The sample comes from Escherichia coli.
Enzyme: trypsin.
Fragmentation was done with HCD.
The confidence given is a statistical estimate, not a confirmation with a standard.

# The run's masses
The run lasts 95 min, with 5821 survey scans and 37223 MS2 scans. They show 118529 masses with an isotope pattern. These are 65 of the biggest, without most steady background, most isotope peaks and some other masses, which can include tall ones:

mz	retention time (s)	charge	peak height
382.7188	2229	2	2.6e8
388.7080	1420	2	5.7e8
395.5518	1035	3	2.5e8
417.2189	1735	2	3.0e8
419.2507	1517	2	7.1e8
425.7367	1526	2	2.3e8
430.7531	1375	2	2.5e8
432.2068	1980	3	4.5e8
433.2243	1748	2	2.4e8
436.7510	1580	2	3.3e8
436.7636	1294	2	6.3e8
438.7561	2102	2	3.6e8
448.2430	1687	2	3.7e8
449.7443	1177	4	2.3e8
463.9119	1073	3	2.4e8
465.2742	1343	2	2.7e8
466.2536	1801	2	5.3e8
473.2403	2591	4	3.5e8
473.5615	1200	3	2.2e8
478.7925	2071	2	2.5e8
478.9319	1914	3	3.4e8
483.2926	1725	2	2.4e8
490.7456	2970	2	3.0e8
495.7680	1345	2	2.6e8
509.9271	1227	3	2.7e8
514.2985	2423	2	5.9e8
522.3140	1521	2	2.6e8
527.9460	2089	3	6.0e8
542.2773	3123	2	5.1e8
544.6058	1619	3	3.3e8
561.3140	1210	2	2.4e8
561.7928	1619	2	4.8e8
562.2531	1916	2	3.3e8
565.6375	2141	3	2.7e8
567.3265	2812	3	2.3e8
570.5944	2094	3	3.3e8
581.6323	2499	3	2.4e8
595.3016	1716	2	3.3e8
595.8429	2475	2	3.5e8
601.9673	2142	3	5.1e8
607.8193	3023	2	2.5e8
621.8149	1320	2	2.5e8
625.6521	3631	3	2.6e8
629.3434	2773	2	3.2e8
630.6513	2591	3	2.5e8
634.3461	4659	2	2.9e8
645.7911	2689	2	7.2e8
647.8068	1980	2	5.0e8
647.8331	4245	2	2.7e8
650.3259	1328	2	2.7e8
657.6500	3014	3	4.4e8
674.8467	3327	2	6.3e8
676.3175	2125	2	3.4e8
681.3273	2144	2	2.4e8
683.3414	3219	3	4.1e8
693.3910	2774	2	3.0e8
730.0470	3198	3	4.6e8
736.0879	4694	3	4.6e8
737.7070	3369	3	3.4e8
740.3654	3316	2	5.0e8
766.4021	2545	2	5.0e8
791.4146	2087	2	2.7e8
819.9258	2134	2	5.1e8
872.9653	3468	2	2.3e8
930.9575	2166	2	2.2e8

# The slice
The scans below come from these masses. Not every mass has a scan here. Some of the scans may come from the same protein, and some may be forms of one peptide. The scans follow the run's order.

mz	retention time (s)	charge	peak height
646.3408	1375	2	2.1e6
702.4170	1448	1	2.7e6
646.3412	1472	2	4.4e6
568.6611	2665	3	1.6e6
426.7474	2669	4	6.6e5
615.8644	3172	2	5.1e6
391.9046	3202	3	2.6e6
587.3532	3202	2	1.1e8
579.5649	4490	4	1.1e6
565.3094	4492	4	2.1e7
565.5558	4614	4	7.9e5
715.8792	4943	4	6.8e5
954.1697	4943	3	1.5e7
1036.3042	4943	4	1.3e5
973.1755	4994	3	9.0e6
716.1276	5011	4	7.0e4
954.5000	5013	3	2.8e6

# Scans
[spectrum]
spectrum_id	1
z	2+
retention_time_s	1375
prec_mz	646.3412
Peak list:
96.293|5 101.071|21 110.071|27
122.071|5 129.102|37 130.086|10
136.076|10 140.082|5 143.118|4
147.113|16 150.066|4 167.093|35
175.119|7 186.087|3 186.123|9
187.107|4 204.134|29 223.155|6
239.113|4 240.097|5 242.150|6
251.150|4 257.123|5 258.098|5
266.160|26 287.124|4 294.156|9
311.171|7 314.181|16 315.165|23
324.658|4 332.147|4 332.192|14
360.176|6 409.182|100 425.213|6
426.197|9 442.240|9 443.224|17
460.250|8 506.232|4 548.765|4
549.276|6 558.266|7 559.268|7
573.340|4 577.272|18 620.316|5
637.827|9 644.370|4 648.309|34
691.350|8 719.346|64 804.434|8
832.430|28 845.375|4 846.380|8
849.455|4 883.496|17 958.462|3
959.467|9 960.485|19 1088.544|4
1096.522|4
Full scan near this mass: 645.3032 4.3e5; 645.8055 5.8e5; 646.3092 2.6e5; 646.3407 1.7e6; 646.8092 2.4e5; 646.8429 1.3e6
Candidate: (cam)-HVDPAAAIQQGK
Est. probability: 60%
Competing matches: H(cam)VDPAAAIQQGK, probability 10%; other, probability 30%
Positional isomers that this scan does not fully resolve.
Ion assignments for the first candidate: 409.182 b3+; 719.346 b7+; 129.102 y1-H2O+; 167.093 a1+; 648.309 b6+; 204.134 y2+; 832.430 b8+; 110.071 imm(H); 266.160 a2+; 315.165 y3-NH3+; 101.071 imm(Q); 960.485 b9+; 577.272 b5+; 443.224 y4-NH3+; 883.496 y9+; 314.181 y3-H2O+; 147.113 y1+; 332.192 y3+; 130.086 y1-NH3+; 442.240 y4-H2O+; 294.156 b2+; 637.827 prec-NH3++; 186.123 y2-H2O+; 804.434 a8+; 691.350 a7+; 460.250 y4+; 311.171 internal-PAAA; 242.150 internal-IQ; 549.276 a5+; 360.176 b7++; 257.123 internal-QQ; 620.316 a6+; 644.370 y6+; 324.658 b6++; 573.340 y5+; 187.107 y2-NH3+; 506.232 b4+; 1088.544 b10+; 186.087 internal-QG

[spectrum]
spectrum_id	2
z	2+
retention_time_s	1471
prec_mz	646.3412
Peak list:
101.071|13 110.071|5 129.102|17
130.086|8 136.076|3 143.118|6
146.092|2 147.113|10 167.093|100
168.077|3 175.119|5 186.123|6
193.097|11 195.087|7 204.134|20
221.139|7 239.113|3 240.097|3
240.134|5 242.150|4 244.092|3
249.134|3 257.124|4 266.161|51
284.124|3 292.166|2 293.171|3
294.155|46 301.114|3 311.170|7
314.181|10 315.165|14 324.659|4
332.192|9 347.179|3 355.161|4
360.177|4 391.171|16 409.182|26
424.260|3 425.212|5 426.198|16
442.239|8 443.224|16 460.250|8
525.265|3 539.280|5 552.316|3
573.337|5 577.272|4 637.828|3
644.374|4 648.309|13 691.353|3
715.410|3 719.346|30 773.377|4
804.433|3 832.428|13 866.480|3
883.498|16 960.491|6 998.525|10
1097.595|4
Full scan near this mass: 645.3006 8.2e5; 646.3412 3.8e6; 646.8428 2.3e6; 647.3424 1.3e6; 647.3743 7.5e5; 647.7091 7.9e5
Candidate: H(cam)VDPAAAIQQGK
Est. probability: 60%
Competing matches: (cam)-HVDPAAAIQQGK, probability 30%
Positional isomers that this scan does not fully resolve.
Ion assignments for the first candidate: 167.093 a1+; 266.161 a2+; 294.155 b2+; 719.346 b7+; 409.182 b3+; 204.134 y2+; 129.102 y1-H2O+; 883.498 y9+; 391.171 b3-H2O+; 443.224 y4-NH3+; 315.165 y3-NH3+; 101.071 imm(Q); 832.428 b8+; 648.309 b6+; 147.113 y1+; 314.181 y3-H2O+; 998.525 y10+; 332.192 y3+; 130.086 y1-NH3+; 460.250 y4+; 442.239 y4-H2O+; 311.170 internal-PAAA; 960.491 b9+; 186.123 y2-H2O+; 573.337 y5+; 110.071 imm(H); 240.134 internal-PAA; 577.272 b5+; 242.150 internal-IQ; 1097.595 y11+; 355.161 internal-DPAA; 324.659 b6++; 644.374 y6+; 360.177 b7++; 257.124 internal-QQ; 637.828 prec-NH3++; 691.353 a7+; 715.410 y7+; 804.433 a8+; 552.316 internal-PAAAIQ; 284.124 internal-DPA

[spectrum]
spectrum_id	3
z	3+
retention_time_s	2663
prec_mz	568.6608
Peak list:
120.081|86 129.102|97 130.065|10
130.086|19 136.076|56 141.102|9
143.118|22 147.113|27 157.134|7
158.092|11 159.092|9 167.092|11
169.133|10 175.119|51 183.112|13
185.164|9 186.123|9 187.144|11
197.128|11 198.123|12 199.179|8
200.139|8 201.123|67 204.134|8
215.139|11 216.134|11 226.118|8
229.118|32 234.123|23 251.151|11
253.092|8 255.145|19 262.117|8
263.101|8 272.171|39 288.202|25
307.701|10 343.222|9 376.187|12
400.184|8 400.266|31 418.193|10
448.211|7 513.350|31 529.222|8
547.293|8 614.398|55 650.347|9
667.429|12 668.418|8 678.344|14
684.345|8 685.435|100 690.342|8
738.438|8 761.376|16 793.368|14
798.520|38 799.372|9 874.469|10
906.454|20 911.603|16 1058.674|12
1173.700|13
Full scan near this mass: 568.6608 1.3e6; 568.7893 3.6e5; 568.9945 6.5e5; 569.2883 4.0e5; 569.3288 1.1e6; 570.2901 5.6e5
Candidate: VESSKDFLIATLKPR
Est. probability: 99%
Ion assignments: 685.435 y6+; 120.081 imm(F); 201.123 a2+; 614.398 y5+; 175.119 y1+; 272.171 y2+; 798.520 y7+; 229.118 b2+; 513.350 y4+; 400.266 y3+; 906.454 b8+; 255.145 y2-NH3+; 911.603 y8+; 793.368 b7+; 1173.700 y10+; 198.123 internal-SK-H2O; 667.429 y6-H2O+; 376.187 internal-DFL; 1058.674 y9+; 187.144 internal-TL-CO; 158.092 y1-NH3+; 197.128 internal-TL-H2O; 216.134 internal-SK; 215.139 internal-TL; 307.701 y5++; 418.193 internal-SSKD; 343.222 y6++; 263.101 internal-DF; 738.438 y13++

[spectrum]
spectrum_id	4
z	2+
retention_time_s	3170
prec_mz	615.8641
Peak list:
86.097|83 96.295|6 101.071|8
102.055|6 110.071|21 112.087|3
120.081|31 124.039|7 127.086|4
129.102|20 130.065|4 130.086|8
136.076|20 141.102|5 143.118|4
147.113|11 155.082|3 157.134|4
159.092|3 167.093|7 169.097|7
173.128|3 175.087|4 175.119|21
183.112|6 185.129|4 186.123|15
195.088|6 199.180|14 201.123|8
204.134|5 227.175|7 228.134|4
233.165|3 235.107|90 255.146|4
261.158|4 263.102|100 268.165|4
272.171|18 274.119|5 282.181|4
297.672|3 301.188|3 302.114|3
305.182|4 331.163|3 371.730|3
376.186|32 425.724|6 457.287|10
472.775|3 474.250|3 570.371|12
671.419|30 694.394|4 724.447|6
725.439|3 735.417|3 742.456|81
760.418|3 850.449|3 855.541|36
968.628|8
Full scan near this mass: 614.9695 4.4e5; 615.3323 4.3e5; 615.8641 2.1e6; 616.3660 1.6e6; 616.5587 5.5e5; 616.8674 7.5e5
Candidate: DFLIATLK(cam)PR
Est. probability: 90%
Ion assignments: 263.102 b2+; 235.107 a2+; 86.097 imm(L/I); 742.456 y6+; 855.541 y7+; 376.186 b3+; 120.081 imm(F); 671.419 y5+; 175.119 y1+; 272.171 y2+; 199.180 internal-LI-CO; 570.371 y4+; 457.287 y3+; 968.628 y8+; 227.175 internal-LI; 724.447 y6-H2O+; 255.146 y2-NH3+; 157.134 internal-IA-CO; 185.129 internal-IA; 261.158 internal-FL; 371.730 y6++; 233.165 internal-FL-CO; 112.087 imm(R-NH3)

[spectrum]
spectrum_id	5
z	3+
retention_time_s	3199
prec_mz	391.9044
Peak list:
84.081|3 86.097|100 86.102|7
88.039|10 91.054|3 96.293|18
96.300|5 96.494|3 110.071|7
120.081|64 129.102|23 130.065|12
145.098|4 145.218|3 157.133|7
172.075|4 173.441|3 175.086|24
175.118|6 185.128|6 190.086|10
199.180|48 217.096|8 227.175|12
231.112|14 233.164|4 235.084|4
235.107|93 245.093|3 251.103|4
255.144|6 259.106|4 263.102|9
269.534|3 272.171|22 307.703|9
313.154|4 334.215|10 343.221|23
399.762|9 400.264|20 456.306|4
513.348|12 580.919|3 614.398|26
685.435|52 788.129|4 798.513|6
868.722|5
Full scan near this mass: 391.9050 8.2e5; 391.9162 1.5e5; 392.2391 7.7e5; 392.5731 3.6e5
Relative to scan 4, this peptide measures about 57.02 Da lighter. Shared peaks include scan 4's b2+, y1+ and y2+. Shifted by that mass, divided by the ion's charge: that scan's y3+ to 400.264, y4+ to 513.348, y5+ to 614.398, y6+ to 685.435, y6++ to 343.221.
Candidate: DFLIATLKPR
Est. probability: 99%
Ion assignments: 86.097 imm(L/I); 235.107 a2+; 120.081 imm(F); 685.435 y6+; 199.180 internal-LI-CO; 614.398 y5+; 343.221 y6++; 272.171 y2+; 400.264 y3+; 227.175 internal-LI; 513.348 y4+; 334.215 y6-H2O++; 88.039 a1+; 399.762 y7++; 263.102 b2+; 307.703 y5++; 157.133 internal-IA-CO; 175.118 y1+; 798.513 y7+; 255.144 y2-NH3+; 185.128 internal-IA; 456.306 y8++; 84.081 imm(K-NH3); 245.093 b2-H2O+

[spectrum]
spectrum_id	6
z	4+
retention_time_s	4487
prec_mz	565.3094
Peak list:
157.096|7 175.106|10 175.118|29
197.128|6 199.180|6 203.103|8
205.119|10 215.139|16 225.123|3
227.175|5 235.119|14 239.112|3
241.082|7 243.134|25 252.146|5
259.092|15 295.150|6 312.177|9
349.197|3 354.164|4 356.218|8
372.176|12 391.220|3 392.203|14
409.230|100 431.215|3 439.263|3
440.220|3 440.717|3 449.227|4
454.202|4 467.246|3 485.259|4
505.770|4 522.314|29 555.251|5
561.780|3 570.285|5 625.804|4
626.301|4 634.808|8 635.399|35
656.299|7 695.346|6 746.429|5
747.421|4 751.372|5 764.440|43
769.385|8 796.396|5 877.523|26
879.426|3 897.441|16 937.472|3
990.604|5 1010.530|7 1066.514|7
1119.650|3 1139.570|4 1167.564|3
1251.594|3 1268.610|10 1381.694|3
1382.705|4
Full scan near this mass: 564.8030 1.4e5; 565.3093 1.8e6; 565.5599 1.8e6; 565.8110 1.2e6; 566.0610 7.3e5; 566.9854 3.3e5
Candidate: TTNTHTLQIEEILELLPHR
Est. probability: 99%
Ion assignments: 409.230 y3+; 764.440 y6+; 635.399 y5+; 522.314 y4+; 175.118 y1+; 877.523 y7+; 243.134 internal-IE; 215.139 internal-TL; 897.441 b8+; 259.092 internal-EE; 235.119 internal-PH; 392.203 y3-NH3+; 372.176 internal-IEE; 205.119 y3++; 1268.610 b11+; 175.106 a2+; 312.177 y2+; 634.808 b11++; 203.103 b2+; 769.385 b7+; 356.218 internal-EIL; 656.299 b6+; 1010.530 b9+; 241.082 internal-EE-H2O; 197.128 internal-TL-H2O; 199.180 internal-IL-CO; 295.150 y2-NH3+; 555.251 b5+; 751.372 b7-H2O+; 570.285 b10++; 746.429 y6-H2O+; 227.175 internal-IL; 990.604 y8+; 354.164 internal-IEE-H2O; 1139.570 b10+; 626.301 b11-NH3++; 625.804 b11-H2O++; 1382.705 b12+ M+1; 449.227 b8++; 454.202 internal-TNTH; 747.421 y6-NH3+; 505.770 b9++; 485.259 internal-IEEI; 1119.650 y9+; 239.112 internal-TH; 439.263 y7++; 1251.594 b11-NH3+; 391.220 y3-H2O+; 879.426 b8-H2O+; 225.123 internal-IE-H2O; 440.220 b8-H2O++; 1381.694 b12+

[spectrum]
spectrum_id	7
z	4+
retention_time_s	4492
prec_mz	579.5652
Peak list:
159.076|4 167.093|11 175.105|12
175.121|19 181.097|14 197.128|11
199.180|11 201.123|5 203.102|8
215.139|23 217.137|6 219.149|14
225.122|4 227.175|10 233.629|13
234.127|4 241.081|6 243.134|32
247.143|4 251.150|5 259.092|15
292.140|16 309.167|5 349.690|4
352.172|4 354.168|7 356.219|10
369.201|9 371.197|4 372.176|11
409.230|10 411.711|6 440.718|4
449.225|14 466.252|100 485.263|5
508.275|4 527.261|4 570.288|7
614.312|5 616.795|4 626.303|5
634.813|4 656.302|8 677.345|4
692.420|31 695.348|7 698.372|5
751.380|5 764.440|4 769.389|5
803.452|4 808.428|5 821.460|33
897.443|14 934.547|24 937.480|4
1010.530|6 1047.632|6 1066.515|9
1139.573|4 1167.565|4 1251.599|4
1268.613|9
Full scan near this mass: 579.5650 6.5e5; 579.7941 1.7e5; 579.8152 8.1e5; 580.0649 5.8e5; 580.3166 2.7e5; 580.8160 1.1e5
Compared with scan 6, this peptide measures about 57.02 Da heavier. Shared peaks include scan 6's b8+, b8++, b9+, b10+, b10++, b11+, b11++ and y1+. Moved by the same mass, divided by the ion's charge: that scan's y2+ to 369.201, y3+ to 466.252, y3++ to 233.629, y5+ to 692.420, y6+ to 821.460.
Candidate: TTNTHTLQIEEILELLPH(cam)R
Est. probability: 90%
Ion assignments: 466.252 y3+; 821.460 y6+; 243.134 internal-IE; 692.420 y5+; 934.547 y7+; 215.139 internal-TL; 175.121 y1+; 292.140 internal-PH(cam); 259.092 internal-EE; 449.225 b8++; 897.443 b8+; 233.629 y3++; 175.105 a2+; 372.176 internal-IEE; 197.128 internal-TL-H2O; 199.180 internal-IL-CO; 356.219 internal-EIL; 227.175 internal-IL; 369.201 y2+; 1268.613 b11+; 203.102 b2+; 656.302 b6+; 354.168 internal-IEE-H2O; 570.288 b10++; 241.081 internal-EE-H2O; 1047.632 y8+; 1010.530 b9+; 769.389 b7+; 751.380 b7-H2O+; 485.263 internal-IEEI; 626.303 b11-NH3++; 1251.599 b11-NH3+; 634.813 b11++; 1139.573 b10+; 352.172 y2-NH3+; 225.122 internal-IE-H2O; 440.718 b8-NH3++; 803.452 y6-H2O+

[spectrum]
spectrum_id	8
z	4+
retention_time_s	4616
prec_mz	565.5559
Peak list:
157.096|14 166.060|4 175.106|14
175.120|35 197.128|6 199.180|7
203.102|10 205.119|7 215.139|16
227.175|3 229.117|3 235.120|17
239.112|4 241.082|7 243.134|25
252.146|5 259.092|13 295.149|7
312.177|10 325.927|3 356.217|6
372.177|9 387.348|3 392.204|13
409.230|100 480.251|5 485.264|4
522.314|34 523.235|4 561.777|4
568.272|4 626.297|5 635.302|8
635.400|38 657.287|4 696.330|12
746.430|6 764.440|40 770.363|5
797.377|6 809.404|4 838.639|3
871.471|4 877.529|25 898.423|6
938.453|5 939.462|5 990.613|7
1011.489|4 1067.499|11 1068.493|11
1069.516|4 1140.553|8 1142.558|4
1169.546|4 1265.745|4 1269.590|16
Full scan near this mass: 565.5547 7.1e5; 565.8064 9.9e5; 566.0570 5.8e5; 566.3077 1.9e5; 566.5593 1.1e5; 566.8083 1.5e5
Relative to scan 6, this peptide measures about 0.99 Da heavier. Recurring here: that scan's y2+, y3+, y3++, y4+, y5+, y6+, y7+ and y8+. Shifted by that mass: that scan's b6+ to 657.287, b7+ to 770.363, b8+ to 898.423, b10+ to 1140.553, b11+ to 1269.590.
Candidate: TTN(deam)THTLQIEEILELLPHR
Est. probability: 90%
Ion assignments: 409.230 y3+; 764.440 y6+; 635.400 y5+; 175.120 y1+; 522.314 y4+; 877.529 y7+; 243.134 internal-IE; 235.120 internal-PH; 1269.590 b11+; 215.139 internal-TL; 175.106 a2+; 392.204 y3-NH3+; 259.092 internal-EE; 203.102 b2+; 312.177 y2+; 372.177 internal-IEE; 635.302 b11++; 1140.553 b10+; 990.613 y8+; 241.082 internal-EE-H2O; 205.119 y3++; 199.180 internal-IL-CO; 295.149 y2-NH3+; 197.128 internal-TL-H2O; 356.217 internal-EIL; 898.423 b8+; 746.430 y6-H2O+; 770.363 b7+; 626.297 b11-H2O++; 485.264 internal-IEEI; 657.287 b6+; 239.112 internal-TH; 561.777 b10-H2O++; 227.175 internal-IL

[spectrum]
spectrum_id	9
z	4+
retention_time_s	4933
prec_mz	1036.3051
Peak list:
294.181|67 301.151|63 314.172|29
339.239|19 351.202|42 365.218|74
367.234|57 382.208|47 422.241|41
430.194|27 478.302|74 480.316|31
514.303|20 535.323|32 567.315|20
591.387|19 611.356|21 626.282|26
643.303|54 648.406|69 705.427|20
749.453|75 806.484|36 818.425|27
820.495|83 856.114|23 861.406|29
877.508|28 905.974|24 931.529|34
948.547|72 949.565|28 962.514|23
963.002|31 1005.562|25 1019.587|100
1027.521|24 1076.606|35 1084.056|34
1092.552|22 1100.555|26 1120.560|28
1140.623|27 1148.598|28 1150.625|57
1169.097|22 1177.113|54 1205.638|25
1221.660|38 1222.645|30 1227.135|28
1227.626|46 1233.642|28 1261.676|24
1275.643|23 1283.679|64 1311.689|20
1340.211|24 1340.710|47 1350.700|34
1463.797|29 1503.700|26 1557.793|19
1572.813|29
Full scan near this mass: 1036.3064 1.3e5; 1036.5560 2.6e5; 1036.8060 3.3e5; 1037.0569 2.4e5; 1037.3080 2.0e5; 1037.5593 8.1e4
Candidate: NVSVNEPFFQGH(cam)FPGKPIFPGVLILEAMAQATGILAFK
Est. probability: 40%
Competing matches: NVSVNEPFFQGHFPGK(cam)PIFPGVLILEAMAQATGILAFK, probability 30%; other, probability 30%
Positional isomers that this scan does not fully resolve.
Ion assignments for the first candidate: 1019.587 y10+; 820.495 y8+; 749.453 y7+; 365.218 y3+; 478.302 y4+; 948.547 y9+; 648.406 y6+; 294.181 y2+; 1283.679 b23++; 301.151 b3+; 1150.625 y11+; 367.234 internal-PGVL; 643.303 b6+; 1340.710 b24++ M+1; 382.208 b4-H2O+; 1227.626 b22++ M+1; 1221.660 y12+; 1350.700 y13+; 931.529 y9-NH3+; 480.316 internal-PGVLI; 1463.797 y14+; 314.172 internal-LEA; 1227.135 b22++; 430.194 internal-SVNE; 818.425 b22+++; 626.282 b6-NH3+; 1100.555 b19++; 1340.211 b24++; 856.114 b23+++; 1169.097 b21-NH3++; 611.356 internal-PIFPGV; 567.315 y11-NH3++; 339.239 internal-KPI; 591.387 y5+

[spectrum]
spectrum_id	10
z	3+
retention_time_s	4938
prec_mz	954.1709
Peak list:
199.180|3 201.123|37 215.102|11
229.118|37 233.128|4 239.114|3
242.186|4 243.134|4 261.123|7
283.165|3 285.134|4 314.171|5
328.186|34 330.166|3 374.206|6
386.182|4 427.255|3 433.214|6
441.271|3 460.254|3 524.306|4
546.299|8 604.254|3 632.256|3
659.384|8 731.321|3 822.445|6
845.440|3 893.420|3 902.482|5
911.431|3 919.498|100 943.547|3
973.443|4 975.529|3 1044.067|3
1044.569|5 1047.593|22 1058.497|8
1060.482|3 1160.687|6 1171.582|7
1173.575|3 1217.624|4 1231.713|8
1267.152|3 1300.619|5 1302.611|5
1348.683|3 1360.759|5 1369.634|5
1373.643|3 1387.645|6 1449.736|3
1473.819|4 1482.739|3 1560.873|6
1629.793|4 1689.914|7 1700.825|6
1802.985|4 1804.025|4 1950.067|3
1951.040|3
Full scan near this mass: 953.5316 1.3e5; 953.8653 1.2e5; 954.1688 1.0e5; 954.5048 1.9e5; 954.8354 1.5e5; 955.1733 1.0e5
Candidate: DLVVDMTHFIESLEAIKPYIIGNSR
Est. probability: 99%
Ion assignments: 919.498 y8+; 201.123 a2+; 229.118 b2+; 328.186 b3+; 1047.593 y9+; 215.102 internal-VD; 1231.713 y11+; 1058.497 b9+; 659.384 y6+; 546.299 y5+; 261.123 internal-PY; 1171.582 b10+; 1689.914 y15+; 822.445 y7+; 1387.645 b12+; 1700.825 b15+; 1160.687 y10+; 433.214 y4+; 374.206 internal-PYI; 1560.873 y14+; 1044.569 y18++ M+1; 1360.759 y12+; 314.171 internal-VVD; 1300.619 b11+; 1369.634 b12-H2O+; 1629.793 b14+; 524.306 y9++; 242.186 internal-IK; 243.134 internal-IE; 1802.985 y16+; 386.182 internal-THF; 1217.624 y21++; 233.128 internal-PY-CO; 285.134 internal-HF; 427.255 b4+; 893.420 b8-H2O+; 460.254 y8++; 1950.067 y17+; 1044.067 y18++; 1267.152 y22++; 975.529 y17++; 1482.739 b13-H2O+; 911.431 b8+; 330.166 internal-IES; 239.114 internal-TH

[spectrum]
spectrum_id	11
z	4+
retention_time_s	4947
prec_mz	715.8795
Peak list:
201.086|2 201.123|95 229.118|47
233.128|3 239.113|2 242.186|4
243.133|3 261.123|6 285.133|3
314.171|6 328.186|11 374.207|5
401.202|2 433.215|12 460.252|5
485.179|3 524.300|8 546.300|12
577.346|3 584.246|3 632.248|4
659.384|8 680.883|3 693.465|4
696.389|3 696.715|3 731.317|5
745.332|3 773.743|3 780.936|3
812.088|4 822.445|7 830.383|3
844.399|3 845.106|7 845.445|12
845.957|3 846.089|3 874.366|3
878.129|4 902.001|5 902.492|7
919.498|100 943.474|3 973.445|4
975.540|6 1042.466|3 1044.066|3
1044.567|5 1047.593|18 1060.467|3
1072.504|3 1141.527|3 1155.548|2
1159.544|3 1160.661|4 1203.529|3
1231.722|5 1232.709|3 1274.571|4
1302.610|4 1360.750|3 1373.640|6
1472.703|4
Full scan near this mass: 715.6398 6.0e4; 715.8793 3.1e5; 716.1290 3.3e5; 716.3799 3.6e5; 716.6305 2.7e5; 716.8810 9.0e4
Same neutral mass as scan 10, at another charge and at about the same time. Shared peaks include that scan's y8+, y8++, y9+, y9++, y11+, y12+, y17++ and y18++.
Candidate: DLVVDMTHFIESLEAIKPYIIGNSR
Est. probability: 99%
Ion assignments: 919.498 y8+; 201.123 a2+; 229.118 b2+; 1047.593 y9+; 433.215 y4+; 546.300 y5+; 845.445 y22+++ M+1; 328.186 b3+; 524.300 y9++; 659.384 y6+; 822.445 y7+; 845.106 y22+++; 975.540 y17++; 261.123 internal-PY; 314.171 internal-VVD; 1231.722 y11+; 1044.567 y18++ M+1; 374.207 internal-PYI; 460.252 y8++; 902.001 y16++; 878.129 y23+++; 242.186 internal-IK; 812.088 y21+++; 233.128 internal-PY-CO; 1044.066 y18++; 780.936 y14++; 680.883 y12++; 243.133 internal-IE; 1360.750 y12+; 285.133 internal-HF; 485.179 internal-DMTH; 773.743 y20+++; 239.113 internal-TH; 201.086 internal-EA; 401.202 internal-SLEA

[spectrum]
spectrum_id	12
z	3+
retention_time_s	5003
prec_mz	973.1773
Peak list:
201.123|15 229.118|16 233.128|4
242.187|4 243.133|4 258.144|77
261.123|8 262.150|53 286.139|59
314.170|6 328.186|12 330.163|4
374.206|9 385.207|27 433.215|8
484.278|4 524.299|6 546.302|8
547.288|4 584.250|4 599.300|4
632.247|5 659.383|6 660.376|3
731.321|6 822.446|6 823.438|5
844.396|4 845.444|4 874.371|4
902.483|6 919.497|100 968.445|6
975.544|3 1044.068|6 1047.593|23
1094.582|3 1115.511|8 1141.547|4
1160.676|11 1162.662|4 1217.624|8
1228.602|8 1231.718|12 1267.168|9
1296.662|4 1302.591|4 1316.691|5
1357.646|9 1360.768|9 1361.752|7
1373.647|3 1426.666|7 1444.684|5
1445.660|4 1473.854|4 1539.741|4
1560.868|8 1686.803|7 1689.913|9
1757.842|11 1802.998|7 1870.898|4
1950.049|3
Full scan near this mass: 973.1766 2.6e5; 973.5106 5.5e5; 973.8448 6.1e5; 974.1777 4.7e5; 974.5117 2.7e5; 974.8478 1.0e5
Compared with scan 10, this peptide measures about 57.02 Da heavier. Shared peaks include scan 10's y14+, y15+, y16+, y17+, y17++, y18++, y21++ and y22++. Moved by the same mass: that scan's b2+ to 286.139, b3+ to 385.207, b4+ to 484.278, b8+ to 968.445, b9+ to 1115.511.
Candidate: (cam)-DLVVDMTHFIESLEAIKPYIIGNSR
Est. probability: 55%
Competing matches: D(cam)LVVDMTHFIESLEAIKPYIIGNSR, probability 10%; other, probability 35%
Positional isomers that this scan does not fully resolve.
Ion assignments for the first candidate: 919.497 y8+; 258.144 a2+; 286.139 b2+; 262.150 y2+; 385.207 b3+; 1047.593 y9+; 201.123 internal-SL; 1231.718 y11+; 1757.842 b15+; 1160.676 y10+; 1360.768 y12+; 374.206 internal-PYI; 1267.168 y22++; 1689.913 y15+; 1357.646 b11+; 1217.624 y21++; 546.302 y5+; 433.215 y4+; 1560.868 y14+; 1228.602 b10+; 1115.511 b9+; 261.123 internal-PY; 1686.803 b14+; 1426.666 b12-H2O+; 1802.998 y16+; 822.446 y7+; 659.383 y6+; 524.299 y9++; 1044.068 y18++; 314.170 internal-VVD; 968.445 b8+; 1316.691 y23++; 1444.684 b12+; 599.300 b5+; 233.128 internal-PY-CO; 243.133 internal-IE; 1473.854 y13+; 242.187 internal-IK; 484.278 b4+; 330.163 internal-IES; 1539.741 b13-H2O+; 1094.582 y19++; 975.544 y17++; 1950.049 y17+

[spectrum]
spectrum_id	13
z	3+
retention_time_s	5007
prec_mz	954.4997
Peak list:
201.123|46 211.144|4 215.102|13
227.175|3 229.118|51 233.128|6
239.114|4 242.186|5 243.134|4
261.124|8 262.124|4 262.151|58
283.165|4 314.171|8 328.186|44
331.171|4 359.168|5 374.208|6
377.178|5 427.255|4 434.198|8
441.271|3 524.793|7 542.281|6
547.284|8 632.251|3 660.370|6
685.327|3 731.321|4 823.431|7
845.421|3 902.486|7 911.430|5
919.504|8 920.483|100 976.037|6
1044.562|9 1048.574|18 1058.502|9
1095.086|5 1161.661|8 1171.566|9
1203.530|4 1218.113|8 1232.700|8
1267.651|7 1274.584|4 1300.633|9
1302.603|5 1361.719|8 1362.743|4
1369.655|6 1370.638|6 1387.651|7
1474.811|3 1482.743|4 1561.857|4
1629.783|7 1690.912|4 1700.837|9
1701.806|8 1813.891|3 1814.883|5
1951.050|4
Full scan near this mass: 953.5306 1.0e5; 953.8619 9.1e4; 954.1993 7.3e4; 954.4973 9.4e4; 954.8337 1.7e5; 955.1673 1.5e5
Relative to scan 10, this peptide measures about 0.99 Da heavier. Shared peaks include that scan's b4+, b8+, b9+, b10+, b11+, b12+, b14+ and b15+. Shifted by that mass: that scan's y4+ to 434.198, y5+ to 547.284, y6+ to 660.370, y7+ to 823.431, y8+ to 920.483.
Candidate: DLVVDMTHFIESLEAIKPYIIGN(deam)SR
Est. probability: 99%
Ion assignments: 920.483 y8+; 262.151 y2+; 229.118 b2+; 201.123 a2+; 328.186 b3+; 1048.574 y9+; 215.102 internal-VD; 1300.633 b11+; 1700.837 b15+; 1171.566 b10+; 1058.502 b9+; 1044.562 y18++; 1161.661 y10+; 434.198 y4+; 1218.113 y21++; 261.124 internal-PY; 547.284 y5+; 314.171 internal-VVD; 1232.700 y11+; 524.793 y9++; 1267.651 y22++; 823.431 y7+; 1629.783 b14+; 1387.651 b12+; 902.486 y16++; 233.128 internal-PY-CO; 976.037 y17++; 1369.655 b12-H2O+; 374.208 internal-PYI; 660.370 y6+; 542.281 b5+; 377.178 y3+; 359.168 y3-H2O+; 242.186 internal-IK; 911.430 b8+; 1814.883 b16+ M+1; 1095.086 y19++; 1482.743 b13-H2O+; 1561.857 y14+; 1690.912 y15+; 239.114 internal-TH; 1951.050 y17+; 243.134 internal-IE; 427.255 b4+; 1474.811 y13+; 227.175 internal-II; 685.327 b12-H2O++; 1813.891 b16+

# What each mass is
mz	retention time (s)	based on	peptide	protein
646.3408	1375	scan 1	(cam)-HVDPAAAIQQGK (uncertain)	frdB, if the peptide is right
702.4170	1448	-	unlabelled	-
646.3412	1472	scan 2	H(cam)VDPAAAIQQGK (site uncertain)	frdB
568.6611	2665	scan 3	VESSKDFLIATLKPR	frdB
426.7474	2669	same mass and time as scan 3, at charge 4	VESSKDFLIATLKPR	frdB
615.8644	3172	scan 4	DFLIATLK(cam)PR	frdB
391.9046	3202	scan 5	DFLIATLKPR	frdB
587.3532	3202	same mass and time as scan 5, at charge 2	DFLIATLKPR	frdB
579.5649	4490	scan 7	TTNTHTLQIEEILELLPH(cam)R	fabZ
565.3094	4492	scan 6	TTNTHTLQIEEILELLPHR	fabZ
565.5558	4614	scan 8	TTN(deam)THTLQIEEILELLPHR	fabZ
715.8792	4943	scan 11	DLVVDMTHFIESLEAIKPYIIGNSR	frdB
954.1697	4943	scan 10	DLVVDMTHFIESLEAIKPYIIGNSR	frdB
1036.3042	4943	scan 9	NVSVNEPFFQGH(cam)FPGKPIFPGVLILEAMAQATGILAFK (only a guess)	fabZ, if the peptide is right
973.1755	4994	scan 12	(cam)-DLVVDMTHFIESLEAIKPYIIGNSR (uncertain)	frdB, if the peptide is right
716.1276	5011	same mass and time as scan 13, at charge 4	DLVVDMTHFIESLEAIKPYIIGN(deam)SR	frdB
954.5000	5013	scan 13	DLVVDMTHFIESLEAIKPYIIGN(deam)SR	frdB

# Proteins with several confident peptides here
- Scans 2, 3, 4, 5, 10, 11 and 13: 4 peptides of Fumarate reductase iron-sulfur subunit (frdB, P0AC49). These scans cover residues 102-126 and 218-244 of its 244 residues. Scans 1 and 12 may belong here too.